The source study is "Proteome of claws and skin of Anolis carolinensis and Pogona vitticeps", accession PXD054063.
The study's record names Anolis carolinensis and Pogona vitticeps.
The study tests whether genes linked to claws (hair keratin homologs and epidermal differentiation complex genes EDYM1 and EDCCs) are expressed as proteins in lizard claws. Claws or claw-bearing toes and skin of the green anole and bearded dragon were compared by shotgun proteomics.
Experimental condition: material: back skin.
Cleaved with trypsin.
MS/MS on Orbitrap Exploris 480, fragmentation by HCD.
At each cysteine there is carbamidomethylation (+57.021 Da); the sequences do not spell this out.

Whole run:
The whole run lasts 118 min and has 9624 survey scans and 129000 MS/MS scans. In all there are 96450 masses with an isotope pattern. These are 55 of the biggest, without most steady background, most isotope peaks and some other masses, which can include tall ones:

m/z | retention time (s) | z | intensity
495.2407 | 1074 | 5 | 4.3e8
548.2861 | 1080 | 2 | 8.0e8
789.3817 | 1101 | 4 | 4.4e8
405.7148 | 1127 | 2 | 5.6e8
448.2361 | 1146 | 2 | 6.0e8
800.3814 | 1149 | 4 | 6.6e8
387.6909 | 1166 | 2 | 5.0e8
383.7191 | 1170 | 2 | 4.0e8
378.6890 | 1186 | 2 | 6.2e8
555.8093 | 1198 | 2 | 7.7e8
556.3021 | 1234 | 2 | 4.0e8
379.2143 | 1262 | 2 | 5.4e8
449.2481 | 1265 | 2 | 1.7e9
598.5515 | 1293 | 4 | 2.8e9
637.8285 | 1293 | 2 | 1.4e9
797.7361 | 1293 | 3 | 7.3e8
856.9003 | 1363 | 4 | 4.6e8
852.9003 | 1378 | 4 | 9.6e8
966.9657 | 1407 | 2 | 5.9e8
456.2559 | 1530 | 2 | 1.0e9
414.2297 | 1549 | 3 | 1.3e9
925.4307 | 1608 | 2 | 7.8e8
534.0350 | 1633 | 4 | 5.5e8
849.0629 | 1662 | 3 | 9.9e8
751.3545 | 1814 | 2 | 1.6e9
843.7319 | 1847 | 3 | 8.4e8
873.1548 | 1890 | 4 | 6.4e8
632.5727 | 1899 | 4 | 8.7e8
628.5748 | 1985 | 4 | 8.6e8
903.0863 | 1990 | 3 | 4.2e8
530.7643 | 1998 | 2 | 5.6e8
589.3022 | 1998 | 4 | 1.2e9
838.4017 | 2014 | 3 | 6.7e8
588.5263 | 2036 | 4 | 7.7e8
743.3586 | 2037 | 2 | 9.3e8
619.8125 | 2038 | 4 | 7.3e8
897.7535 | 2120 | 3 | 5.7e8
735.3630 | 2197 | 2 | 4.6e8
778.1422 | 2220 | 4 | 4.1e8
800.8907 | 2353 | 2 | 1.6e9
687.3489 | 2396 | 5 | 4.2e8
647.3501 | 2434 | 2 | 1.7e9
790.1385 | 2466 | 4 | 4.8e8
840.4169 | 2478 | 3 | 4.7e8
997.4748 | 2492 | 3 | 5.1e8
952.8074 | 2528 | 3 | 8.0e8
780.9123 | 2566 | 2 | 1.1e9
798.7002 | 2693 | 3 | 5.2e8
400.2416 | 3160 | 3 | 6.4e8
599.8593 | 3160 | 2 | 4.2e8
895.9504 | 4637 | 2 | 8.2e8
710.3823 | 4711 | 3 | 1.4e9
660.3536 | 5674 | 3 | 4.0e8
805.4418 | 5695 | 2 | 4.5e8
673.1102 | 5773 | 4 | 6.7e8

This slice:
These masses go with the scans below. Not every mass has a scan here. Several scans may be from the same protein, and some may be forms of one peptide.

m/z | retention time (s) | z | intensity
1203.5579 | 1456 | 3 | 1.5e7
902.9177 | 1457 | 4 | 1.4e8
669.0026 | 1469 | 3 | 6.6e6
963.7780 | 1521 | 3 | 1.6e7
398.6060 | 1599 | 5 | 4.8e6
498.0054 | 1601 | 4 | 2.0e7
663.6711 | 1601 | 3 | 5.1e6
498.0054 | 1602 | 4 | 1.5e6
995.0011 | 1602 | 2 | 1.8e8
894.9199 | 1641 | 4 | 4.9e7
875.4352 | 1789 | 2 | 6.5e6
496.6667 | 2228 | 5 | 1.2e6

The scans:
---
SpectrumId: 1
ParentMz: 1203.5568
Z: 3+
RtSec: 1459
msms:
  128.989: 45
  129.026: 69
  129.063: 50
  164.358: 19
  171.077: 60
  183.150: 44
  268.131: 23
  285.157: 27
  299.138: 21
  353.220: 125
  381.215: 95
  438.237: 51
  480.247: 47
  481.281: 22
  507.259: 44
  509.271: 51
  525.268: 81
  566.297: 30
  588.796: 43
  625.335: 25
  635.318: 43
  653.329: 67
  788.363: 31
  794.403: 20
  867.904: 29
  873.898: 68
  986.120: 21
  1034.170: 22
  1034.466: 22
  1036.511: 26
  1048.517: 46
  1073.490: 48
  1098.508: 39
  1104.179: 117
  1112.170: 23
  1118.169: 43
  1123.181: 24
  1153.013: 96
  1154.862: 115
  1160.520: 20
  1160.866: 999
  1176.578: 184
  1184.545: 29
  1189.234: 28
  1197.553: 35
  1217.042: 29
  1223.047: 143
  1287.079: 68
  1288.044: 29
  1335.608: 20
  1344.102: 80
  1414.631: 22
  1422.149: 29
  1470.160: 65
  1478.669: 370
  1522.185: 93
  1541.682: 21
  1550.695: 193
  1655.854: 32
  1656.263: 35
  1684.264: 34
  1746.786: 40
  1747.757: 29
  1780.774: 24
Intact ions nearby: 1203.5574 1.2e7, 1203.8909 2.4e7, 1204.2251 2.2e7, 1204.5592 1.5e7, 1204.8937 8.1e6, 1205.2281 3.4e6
Top candidate: GAP[+15.9949]GPIGSP[+15.9949]GVNGAP[+15.9949]GEAGRDGNP[+15.9949]GNDGAP[+15.9949]GRNGAP[+15.9949]GYK
P(correct): 40%
Other candidates: other, 60%
Fragment annotation:
  1160.866 y37^3
  1478.669 y31^2
  1550.695 y33^2
  1176.578 y12
  1223.047 y25^2
  381.215 int(P[+15.9949]GPI)
  1522.185 y32^2
  525.268 int(P[+15.9949]GPIGS)
  1344.102 y28^2
  873.898 y18^2
  1287.079 y27^2
  653.329 b8
  1470.160 y31-NH3^2
  171.077 int(P[+15.9949]G)
  509.271 b6
  438.237 int(P[+15.9949]GPIG)
  1073.490 y22^2
  480.247 y4
  1048.517 y10
  635.318 b8-H2O
  588.796 y12^2
  1746.786 y18
  1197.553 precursor-H2O^3
  1684.264 y36^2
  788.363 y16^2
  566.297 b7
  1217.042 b27^2
  1422.149 y30^2
  1184.545 y38^3
  1036.511 b12
  625.335 a8
  1123.181 y36^3
  268.131 int(P[+15.9949]GP)
  481.281 a6
  1541.682 y33-H2O^2
  299.138 b4

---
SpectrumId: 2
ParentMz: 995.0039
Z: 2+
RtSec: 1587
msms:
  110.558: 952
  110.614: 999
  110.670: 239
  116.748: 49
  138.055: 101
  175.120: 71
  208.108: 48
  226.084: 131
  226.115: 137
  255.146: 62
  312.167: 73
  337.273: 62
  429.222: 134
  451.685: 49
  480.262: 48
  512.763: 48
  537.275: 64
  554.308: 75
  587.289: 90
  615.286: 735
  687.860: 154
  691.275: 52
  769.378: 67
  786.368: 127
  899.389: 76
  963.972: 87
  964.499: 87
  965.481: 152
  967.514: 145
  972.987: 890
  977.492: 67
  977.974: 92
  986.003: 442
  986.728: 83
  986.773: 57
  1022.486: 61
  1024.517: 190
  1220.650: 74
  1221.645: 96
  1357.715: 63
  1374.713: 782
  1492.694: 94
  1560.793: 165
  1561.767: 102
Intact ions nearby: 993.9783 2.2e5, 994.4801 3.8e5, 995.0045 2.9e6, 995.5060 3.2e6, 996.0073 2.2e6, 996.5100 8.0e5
Top candidate: TGNRGEPGPVGPAGSTGPAGPR
P(correct): 90%
Other candidates: none in contention
Fragment annotation:
  1374.713 y16
  615.286 b6
  986.003 precursor-H2O^2
  1024.517 y12
  1560.793 y18
  687.860 y16^2
  965.481 b10
  429.222 b4
  1221.645 y14 isotope
  1492.694 b17
  587.289 b13-NH3^2
  554.308 y6
  1220.650 y14
  312.167 y3-NH3
  175.120 y1
  537.275 y6-NH3
  255.146 y2-NH3
  512.763 y12^2
  480.262 y5-NH3

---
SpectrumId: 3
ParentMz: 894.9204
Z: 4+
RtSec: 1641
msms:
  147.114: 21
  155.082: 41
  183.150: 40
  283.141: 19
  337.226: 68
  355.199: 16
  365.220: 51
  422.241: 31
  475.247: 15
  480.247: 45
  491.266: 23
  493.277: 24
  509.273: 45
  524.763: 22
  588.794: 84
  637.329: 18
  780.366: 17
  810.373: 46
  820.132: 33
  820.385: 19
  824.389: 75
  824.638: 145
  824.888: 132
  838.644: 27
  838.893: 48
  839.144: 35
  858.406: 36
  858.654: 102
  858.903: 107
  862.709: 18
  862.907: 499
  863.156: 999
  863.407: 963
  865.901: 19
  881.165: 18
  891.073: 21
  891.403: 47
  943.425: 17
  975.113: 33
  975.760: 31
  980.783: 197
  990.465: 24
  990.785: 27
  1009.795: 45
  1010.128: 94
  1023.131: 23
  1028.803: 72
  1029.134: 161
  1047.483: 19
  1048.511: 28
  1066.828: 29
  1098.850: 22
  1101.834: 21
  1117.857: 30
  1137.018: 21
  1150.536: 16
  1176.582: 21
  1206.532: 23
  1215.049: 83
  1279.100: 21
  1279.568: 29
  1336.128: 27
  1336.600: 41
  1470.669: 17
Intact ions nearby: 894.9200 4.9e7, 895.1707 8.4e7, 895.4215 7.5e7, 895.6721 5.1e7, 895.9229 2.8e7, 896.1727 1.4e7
Top candidate: GAPGPIGSP[+15.9949]GVNGAP[+15.9949]GEAGRDGNPGNDGAP[+15.9949]GRNGAP[+15.9949]GYK
P(correct): 35%
Other candidates: other, 65%
Fragment annotation:
  863.156 y37^4 isotope
  863.407 y37^4 2nd isotope
  862.907 y37^4
  980.783 y31^3
  1029.134 y33^3 isotope
  1010.128 y32^3 isotope
  588.794 y12^2
  1215.049 y25^2
  1028.803 y33^3
  838.893 y36^4 isotope
  891.403 y28^3 isotope
  810.373 y25^3
  1009.795 y32^3
  480.247 y4
  839.144 y36^4 2nd isotope
  1117.857 y36^3
  1048.511 y10
  838.644 y36^4
  493.277 b6
  990.465 b33^3
  1206.532 y25-NH3^2
  524.763 y10^2
  1098.850 y35^3
  147.114 y1
  891.073 y28^3
  1176.582 y12
  865.901 y18^2
  283.141 b4
  637.329 b8
  1470.669 y31^2
  780.366 y16^2

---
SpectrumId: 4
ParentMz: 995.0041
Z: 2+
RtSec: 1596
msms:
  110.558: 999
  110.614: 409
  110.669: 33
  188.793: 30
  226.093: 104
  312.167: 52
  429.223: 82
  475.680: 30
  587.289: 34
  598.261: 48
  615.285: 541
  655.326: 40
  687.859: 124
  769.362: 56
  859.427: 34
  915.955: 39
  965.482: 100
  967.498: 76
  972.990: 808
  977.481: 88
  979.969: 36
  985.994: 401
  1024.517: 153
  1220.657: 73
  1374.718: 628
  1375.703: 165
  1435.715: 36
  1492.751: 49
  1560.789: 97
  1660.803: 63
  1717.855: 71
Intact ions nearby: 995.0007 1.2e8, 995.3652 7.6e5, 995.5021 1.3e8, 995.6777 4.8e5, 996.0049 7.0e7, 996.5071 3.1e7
The same precursor as scan 2 and at about the same time. Shared peaks include that scan's b4, b6, b10, y12, y14, y16, y16^2 and y18.
Top candidate: TGNRGEPGPVGPAGSTGPAGPR
P(correct): 90%
Other candidates: none in contention
Fragment annotation:
  1374.718 y16
  615.285 b6
  985.994 precursor-H2O^2
  1024.517 y12
  687.859 y16^2
  965.482 b10
  1560.789 y18
  429.223 b4
  967.498 y11
  1220.657 y14
  1717.855 b20
  1660.803 b19
  769.362 b8
  312.167 y3-NH3
  598.261 b6-NH3
  915.955 y20^2
  1435.715 b16
  859.427 b20^2
  587.289 b13-NH3^2

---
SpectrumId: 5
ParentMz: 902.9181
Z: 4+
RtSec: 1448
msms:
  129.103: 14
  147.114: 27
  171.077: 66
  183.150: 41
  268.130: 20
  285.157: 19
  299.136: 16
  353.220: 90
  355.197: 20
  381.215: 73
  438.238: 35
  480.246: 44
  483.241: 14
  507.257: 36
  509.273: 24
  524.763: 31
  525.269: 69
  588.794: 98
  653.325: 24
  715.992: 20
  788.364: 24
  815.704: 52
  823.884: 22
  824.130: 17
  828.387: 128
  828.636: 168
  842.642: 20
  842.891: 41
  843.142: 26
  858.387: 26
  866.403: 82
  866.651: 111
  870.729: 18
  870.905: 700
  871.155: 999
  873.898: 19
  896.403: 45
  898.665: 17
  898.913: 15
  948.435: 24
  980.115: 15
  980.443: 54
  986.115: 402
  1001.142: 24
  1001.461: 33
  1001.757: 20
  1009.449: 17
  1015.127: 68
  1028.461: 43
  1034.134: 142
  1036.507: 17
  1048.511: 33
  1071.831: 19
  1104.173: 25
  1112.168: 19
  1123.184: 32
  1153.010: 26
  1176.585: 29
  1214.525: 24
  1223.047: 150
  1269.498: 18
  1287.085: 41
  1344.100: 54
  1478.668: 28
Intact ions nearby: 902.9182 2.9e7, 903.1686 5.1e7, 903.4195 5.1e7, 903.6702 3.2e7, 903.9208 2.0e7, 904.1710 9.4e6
Top candidate: GAP[+15.9949]GPIGSP[+15.9949]GVNGAP[+15.9949]GEAGRDGNP[+15.9949]GNDGAP[+15.9949]GRNGAP[+15.9949]GYK
P(correct): 35%
Other candidates: other, 65%
Fragment annotation:
  871.155 y37^4 isotope
  870.905 y37^4
  986.115 y31^3
  1223.047 y25^2
  1034.134 y33^3
  588.794 y12^2
  381.215 int(P[+15.9949]GPI)
  525.269 int(P[+15.9949]GPIGS)
  1015.127 y32^3
  1344.100 y28^2
  815.704 y25^3
  896.403 y28^3
  480.246 y4
  1287.085 y27^2
  842.891 y36^4 isotope
  438.238 int(P[+15.9949]GPIG)
  1048.511 y10
  1123.184 y36^3
  524.763 y10^2
  1176.585 y12
  1478.668 y31^2
  147.114 y1
  858.387 y27^3
  843.142 y36^4 2nd isotope
  1104.173 y35^3
  948.435 y30^3
  788.364 y16^2
  1214.525 y25-NH3^2
  509.273 b6
  653.325 b8
  355.197 int(PIGS)
  842.642 y36^4
  268.130 int(P[+15.9949]GP)
  715.992 y22^3
  1071.831 y34^3
  873.898 y18^2
  1009.449 y20^2
  1036.507 b12
  898.665 precursor-NH3^4
  299.136 b4
  898.913 precursor-NH3^4 isotope
  129.103 y1-H2O

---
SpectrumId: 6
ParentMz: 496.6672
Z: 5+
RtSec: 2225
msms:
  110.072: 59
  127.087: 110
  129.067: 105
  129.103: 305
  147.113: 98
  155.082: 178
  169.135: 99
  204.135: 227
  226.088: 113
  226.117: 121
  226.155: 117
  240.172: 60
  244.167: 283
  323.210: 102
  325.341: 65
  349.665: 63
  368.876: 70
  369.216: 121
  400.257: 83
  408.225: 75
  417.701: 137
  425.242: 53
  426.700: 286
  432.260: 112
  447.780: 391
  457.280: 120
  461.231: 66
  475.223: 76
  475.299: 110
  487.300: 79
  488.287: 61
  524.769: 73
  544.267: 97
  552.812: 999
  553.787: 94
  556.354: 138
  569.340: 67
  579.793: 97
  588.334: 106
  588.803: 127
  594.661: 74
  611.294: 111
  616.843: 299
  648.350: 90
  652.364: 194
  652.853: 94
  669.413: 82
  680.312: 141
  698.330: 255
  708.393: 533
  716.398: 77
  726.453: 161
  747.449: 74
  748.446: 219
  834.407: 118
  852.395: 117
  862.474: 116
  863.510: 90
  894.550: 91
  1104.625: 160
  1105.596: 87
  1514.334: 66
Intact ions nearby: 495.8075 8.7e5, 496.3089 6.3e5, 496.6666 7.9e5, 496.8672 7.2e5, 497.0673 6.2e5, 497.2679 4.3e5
Top candidate: GERGAPGSPGPVGAAGAPGAHGIVGPVGK isolated at M+2
P(correct): 90%
Other candidates: none in contention
Fragment annotation:
  708.393 y17^2
  129.103 y1-H2O
  204.135 y2
  726.453 y8
  457.280 y5
  432.260 y9^2
  147.113 y1
  863.510 y9
  400.257 y4
  110.072 Imm-H

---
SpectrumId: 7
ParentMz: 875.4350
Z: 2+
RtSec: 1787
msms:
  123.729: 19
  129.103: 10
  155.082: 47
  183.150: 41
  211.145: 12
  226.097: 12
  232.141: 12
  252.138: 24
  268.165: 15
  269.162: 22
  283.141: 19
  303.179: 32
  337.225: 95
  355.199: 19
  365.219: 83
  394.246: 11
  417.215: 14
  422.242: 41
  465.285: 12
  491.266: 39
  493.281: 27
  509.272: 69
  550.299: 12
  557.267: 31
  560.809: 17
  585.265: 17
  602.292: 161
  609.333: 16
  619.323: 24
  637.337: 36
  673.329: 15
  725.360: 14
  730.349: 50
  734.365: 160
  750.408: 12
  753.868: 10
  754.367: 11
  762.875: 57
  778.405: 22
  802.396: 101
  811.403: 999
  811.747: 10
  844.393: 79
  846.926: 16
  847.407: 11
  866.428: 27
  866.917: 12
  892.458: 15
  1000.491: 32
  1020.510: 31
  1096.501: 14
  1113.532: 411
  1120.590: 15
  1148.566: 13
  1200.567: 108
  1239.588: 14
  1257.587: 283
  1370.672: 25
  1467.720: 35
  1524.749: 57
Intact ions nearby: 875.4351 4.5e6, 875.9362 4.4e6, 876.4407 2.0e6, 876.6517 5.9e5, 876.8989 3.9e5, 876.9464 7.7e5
Top candidate: GAPGPIGSP[+15.9949]GVNGAP[+15.9949]GEAGR
P(correct): 75%
Other candidates: other, 25%
Fragment annotation:
  811.403 y18^2
  1113.532 y12
  1257.587 y14
  602.292 y6
  734.365 y16^2
  1200.567 y13
  802.396 y18-H2O^2
  365.219 int(PGPI)
  844.393 y9
  509.272 int(PGPIGS)
  762.875 y17^2
  1524.749 y17
  730.349 y8
  155.082 int(PG)
  183.150 int(PI-CO)
  422.242 int(PGPIG)
  637.337 b8
  1467.720 y16
  303.179 y3
  1000.491 y11
  557.267 y12^2
  1020.510 b12
  493.281 b6
  866.428 precursor-H2O^2
  1370.672 y15
  619.323 b8-H2O
  252.138 int(PGP)
  283.141 b4
  355.199 int(PIGS)
  585.265 y6-NH3
  846.926 y19^2
  268.165 int(GPI)
  673.329 y7
  1096.501 y12-NH3
  1239.588 y14-H2O
  725.360 y16-H2O^2
  1148.566 b14
  211.145 int(PI)
  232.141 y2
  465.285 a6
  550.299 b7
  866.917 precursor-NH3^2
  754.367 y17-NH3^2
  753.868 y17-H2O^2

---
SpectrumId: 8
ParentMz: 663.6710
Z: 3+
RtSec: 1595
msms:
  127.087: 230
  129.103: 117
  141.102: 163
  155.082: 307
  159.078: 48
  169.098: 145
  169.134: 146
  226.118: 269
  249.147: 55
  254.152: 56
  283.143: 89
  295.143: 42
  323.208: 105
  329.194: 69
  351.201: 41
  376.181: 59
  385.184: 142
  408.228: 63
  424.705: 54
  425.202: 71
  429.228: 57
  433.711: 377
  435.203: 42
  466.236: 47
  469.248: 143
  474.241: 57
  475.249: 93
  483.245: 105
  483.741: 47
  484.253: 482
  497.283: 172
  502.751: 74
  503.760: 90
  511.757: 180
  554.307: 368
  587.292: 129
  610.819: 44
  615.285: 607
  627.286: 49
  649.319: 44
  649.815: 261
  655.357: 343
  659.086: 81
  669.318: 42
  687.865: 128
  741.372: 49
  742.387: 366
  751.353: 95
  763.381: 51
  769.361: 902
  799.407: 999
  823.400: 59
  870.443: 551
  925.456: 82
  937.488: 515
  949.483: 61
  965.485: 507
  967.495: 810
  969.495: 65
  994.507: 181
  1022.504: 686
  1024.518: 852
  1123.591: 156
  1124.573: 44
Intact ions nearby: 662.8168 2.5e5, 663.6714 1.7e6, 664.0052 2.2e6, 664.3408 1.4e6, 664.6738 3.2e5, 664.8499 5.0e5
The same neutral mass as scan 2, at another charge and at about the same time. The peaks in common include scan 2's b6, b10, y6, y12 and y16^2.
Top candidate: TGNRGEPGPVGPAGSTGPAGPR
P(correct): 99%
Other candidates: none in contention
Fragment annotation:
  799.407 y9
  769.361 b8
  1024.518 y12
  967.495 y11
  1022.504 b11
  615.285 b6
  870.443 y10
  937.488 a10
  965.485 b10
  484.253 y11^2
  433.711 b9^2
  554.307 y6
  742.387 y8
  655.357 y7
  155.082 int(PG)
  226.118 int(GPA)
  127.087 int(PG-CO)
  994.507 a11
  511.757 b11^2
  497.283 y5
  141.102 int(PA-CO)
  1123.591 y13
  169.098 int(PA)
  385.184 b8^2
  587.292 b13-NH3^2
  687.865 y16^2
  483.245 b10^2
  751.353 b8-H2O
  475.249 y11-H2O^2
  503.760 y12-H2O^2
  283.143 int(GPAG)
  502.751 b11-H2O^2
  425.202 b9-NH3^2
  329.194 y3
  408.228 int(PGPVG)
  949.483 y11-H2O
  376.181 b8-H2O^2
  474.241 b10-H2O^2
  254.152 int(GPV)
  249.147 y5^2
  424.705 b9-H2O^2
  159.078 b2
  610.819 y14^2
  351.201 int(PGPV)

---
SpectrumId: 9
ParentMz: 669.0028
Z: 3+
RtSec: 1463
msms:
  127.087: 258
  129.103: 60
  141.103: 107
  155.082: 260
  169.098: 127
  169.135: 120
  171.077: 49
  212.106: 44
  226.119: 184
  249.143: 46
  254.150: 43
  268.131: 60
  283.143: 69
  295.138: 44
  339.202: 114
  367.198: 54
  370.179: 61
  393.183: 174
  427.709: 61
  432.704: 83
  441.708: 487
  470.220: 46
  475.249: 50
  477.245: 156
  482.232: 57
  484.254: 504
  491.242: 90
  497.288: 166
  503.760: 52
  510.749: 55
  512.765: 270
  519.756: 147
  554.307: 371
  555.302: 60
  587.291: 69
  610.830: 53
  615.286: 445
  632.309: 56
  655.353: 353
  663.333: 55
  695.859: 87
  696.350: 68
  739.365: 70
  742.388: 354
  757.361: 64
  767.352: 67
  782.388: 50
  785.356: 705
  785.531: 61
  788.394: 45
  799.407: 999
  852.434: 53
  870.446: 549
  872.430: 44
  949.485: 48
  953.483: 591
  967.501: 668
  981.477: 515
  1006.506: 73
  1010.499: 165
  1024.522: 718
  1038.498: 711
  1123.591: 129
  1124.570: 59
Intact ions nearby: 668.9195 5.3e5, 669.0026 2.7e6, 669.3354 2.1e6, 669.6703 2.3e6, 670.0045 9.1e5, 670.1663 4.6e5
Against scan 4, the neutral mass is about 15.99 Da heavier. The peaks in common include that scan's b6, y11 and y12. Moved by the same mass, divided by the ion's charge: that scan's b8 to 785.356, b10 to 981.477, y16^2 to 695.859.
Top candidate: TGNRGEP[+15.9949]GPVGPAGSTGPAGPR
P(correct): 75%
Other candidates: other, 25%
Fragment annotation:
  799.407 y9
  1024.522 y12
  1038.498 b11
  785.356 b8
  967.501 y11
  953.483 a10
  870.446 y10
  981.477 b10
  484.254 y11^2
  441.708 b9^2
  615.286 b6
  554.307 y6
  742.388 y8
  655.353 y7
  512.765 y12^2
  155.082 int(GP)
  127.087 int(GP-CO)
  226.119 int(GPA)
  393.183 b8^2
  497.288 y5
  1010.499 a11
  519.756 b11^2
  1123.591 y13
  169.098 int(PA)
  141.103 int(PA-CO)
  491.242 b10^2
  695.859 y16^2
  432.704 b9-H2O^2
  1006.506 y12-H2O
  283.143 int(GPAG)
  587.291 a6
  767.352 b8-H2O
  757.361 a8
  268.131 int(P[+15.9949]GP)
  482.232 b10-H2O^2
  632.309 b14^2
  510.749 b11-H2O^2
  663.333 precursor-NH3^3
  367.198 int(P[+15.9949]GPV)
  610.830 y14^2
  852.434 y10-H2O
  503.760 y12-H2O^2
  475.249 y11-H2O^2
  782.388 y9-NH3
  171.077 int(P[+15.9949]G)
  949.485 y11-H2O
  249.143 y5^2
  254.150 int(GPV)

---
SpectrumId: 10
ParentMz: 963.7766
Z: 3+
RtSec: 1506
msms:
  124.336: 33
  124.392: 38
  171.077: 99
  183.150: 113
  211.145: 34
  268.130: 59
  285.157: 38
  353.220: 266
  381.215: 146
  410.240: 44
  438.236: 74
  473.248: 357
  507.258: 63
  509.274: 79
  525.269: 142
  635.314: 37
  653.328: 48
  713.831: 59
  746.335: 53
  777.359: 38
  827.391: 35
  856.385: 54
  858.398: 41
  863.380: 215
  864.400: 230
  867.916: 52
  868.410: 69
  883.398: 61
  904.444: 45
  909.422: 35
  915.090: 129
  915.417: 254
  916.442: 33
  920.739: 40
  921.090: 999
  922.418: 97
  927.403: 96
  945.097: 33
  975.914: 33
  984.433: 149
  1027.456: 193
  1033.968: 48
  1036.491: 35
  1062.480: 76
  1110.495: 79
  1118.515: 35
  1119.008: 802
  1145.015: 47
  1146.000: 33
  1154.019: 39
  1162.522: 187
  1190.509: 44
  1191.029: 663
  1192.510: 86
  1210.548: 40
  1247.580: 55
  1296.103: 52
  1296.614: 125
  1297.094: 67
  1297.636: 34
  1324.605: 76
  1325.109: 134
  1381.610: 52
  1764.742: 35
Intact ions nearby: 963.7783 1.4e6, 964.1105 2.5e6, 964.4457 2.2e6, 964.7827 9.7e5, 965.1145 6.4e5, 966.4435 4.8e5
Top candidate: GAP[+15.9949]GPIGSP[+15.9949]GVNGAP[+15.9949]GEAGRDGNPGNDGAP[+15.9949]GR
P(correct): 35%
Other candidates: other, 65%
Fragment annotation:
  921.090 y30^3
  1119.008 y24^2
  1191.029 y26^2
  473.248 y5
  863.380 y18^2
  1027.456 y11
  1162.522 y25^2
  984.433 y21^2
  381.215 int(P[+15.9949]GPI)
  525.269 int(P[+15.9949]GPIGS)
  1325.109 y29^2 isotope
  1296.614 y28^2 isotope
  183.150 int(PI-CO)
  171.077 int(P[+15.9949]G)
  927.403 y20^2
  509.274 b6
  1110.495 y24-NH3^2
  1324.605 y29^2
  1062.480 y23^2
  438.236 int(P[+15.9949]GPIG)
  268.130 int(P[+15.9949]GP)
  713.831 y15^2
  1247.580 y27^2
  856.385 y9
  1296.103 y28^2
  653.328 b8
  1033.968 y22^2
  904.444 b11-H2O
  1154.019 y25-NH3^2
  635.314 b8-H2O
  1036.491 b12
  211.145 int(PI)
  975.914 y21-NH3^2

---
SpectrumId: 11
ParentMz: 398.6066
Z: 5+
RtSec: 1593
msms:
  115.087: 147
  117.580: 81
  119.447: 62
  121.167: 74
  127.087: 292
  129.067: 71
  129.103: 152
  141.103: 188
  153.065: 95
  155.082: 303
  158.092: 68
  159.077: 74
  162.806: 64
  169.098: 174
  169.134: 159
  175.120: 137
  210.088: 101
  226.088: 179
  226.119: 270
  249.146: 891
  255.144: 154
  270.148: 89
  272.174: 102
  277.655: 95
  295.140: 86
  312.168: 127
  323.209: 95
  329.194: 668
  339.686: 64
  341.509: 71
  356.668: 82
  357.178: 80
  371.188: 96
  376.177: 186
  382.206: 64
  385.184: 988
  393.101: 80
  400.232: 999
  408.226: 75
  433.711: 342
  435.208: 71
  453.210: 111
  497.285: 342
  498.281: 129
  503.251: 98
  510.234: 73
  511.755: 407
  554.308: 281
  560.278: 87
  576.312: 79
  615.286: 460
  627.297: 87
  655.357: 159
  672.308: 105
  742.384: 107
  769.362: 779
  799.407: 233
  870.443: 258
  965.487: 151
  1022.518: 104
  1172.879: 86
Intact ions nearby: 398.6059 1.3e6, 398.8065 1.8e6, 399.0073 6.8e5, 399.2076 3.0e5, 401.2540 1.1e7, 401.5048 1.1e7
Same neutral mass as scan 4, in a different charge state and at about the same time. Shared peaks include scan 4's b6, b8 and b10.
Top candidate: TGNRGEPGPVGPAGSTGPAGPR
P(correct): 99%
Other candidates: none in contention
Fragment annotation:
  400.232 y4
  385.184 b8^2
  249.146 y5^2
  769.362 b8
  329.194 y3
  615.286 b6
  511.755 b11^2
  497.285 y5
  433.711 b9^2
  155.082 int(PG)
  127.087 int(PG-CO)
  554.308 y6
  226.119 int(GPA)
  870.443 y10
  799.407 y9
  141.103 int(PA-CO)
  376.177 b8-H2O^2
  169.098 int(PA)
  655.357 y7
  255.144 y2-NH3
  965.487 b10
  175.120 y1
  312.168 y3-NH3
  742.384 y8
  1022.518 b11
  272.174 y2
  277.655 y6^2
  560.278 b12^2
  408.226 int(PGPVG)
  159.077 b2
  129.067 int(AG)
  158.092 y1-NH3

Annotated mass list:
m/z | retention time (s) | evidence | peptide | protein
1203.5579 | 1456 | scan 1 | GAP[+15.9949]GPIGSP[+15.9949]GVNGAP[+15.9949]GEAGRDGNP[+15.9949]GNDGAP[+15.9949]GRNGAP[+15.9949]GYK (only a guess) | COL1A2, if the peptide is right
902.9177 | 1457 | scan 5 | GAP[+15.9949]GPIGSP[+15.9949]GVNGAP[+15.9949]GEAGRDGNP[+15.9949]GNDGAP[+15.9949]GRNGAP[+15.9949]GYK (only a guess) | COL1A2, if the peptide is right
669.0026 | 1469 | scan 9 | TGNRGEP[+15.9949]GPVGPAGSTGPAGPR (uncertain) | COL1A2, if the peptide is right
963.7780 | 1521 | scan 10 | GAP[+15.9949]GPIGSP[+15.9949]GVNGAP[+15.9949]GEAGRDGNPGNDGAP[+15.9949]GR (only a guess) | COL1A2, if the peptide is right
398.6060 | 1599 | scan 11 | TGNRGEPGPVGPAGSTGPAGPR | COL1A2
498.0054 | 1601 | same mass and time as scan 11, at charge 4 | TGNRGEPGPVGPAGSTGPAGPR | COL1A2
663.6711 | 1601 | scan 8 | TGNRGEPGPVGPAGSTGPAGPR | COL1A2
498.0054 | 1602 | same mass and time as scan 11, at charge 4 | TGNRGEPGPVGPAGSTGPAGPR | COL1A2
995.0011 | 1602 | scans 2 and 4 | TGNRGEPGPVGPAGSTGPAGPR | COL1A2
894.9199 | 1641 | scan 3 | GAPGPIGSP[+15.9949]GVNGAP[+15.9949]GEAGRDGNPGNDGAP[+15.9949]GRNGAP[+15.9949]GYK (only a guess) | COL1A2, if the peptide is right
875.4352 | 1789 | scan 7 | GAPGPIGSP[+15.9949]GVNGAP[+15.9949]GEAGR (uncertain) | COL1A2, if the peptide is right
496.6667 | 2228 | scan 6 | GERGAPGSPGPVGAAGAPGAHGIVGPVGK isolated at M+2 | COL1A2

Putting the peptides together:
- Scans 2, 4, 6, 8 and 11: 2 peptides of Collagen alpha-2(I) chain (COL1A2, A0ABM5GML4). These scans cover residues 927-977 of its 1345 residues. Scans 1, 3, 5, 7, 9 and 10 may belong here too.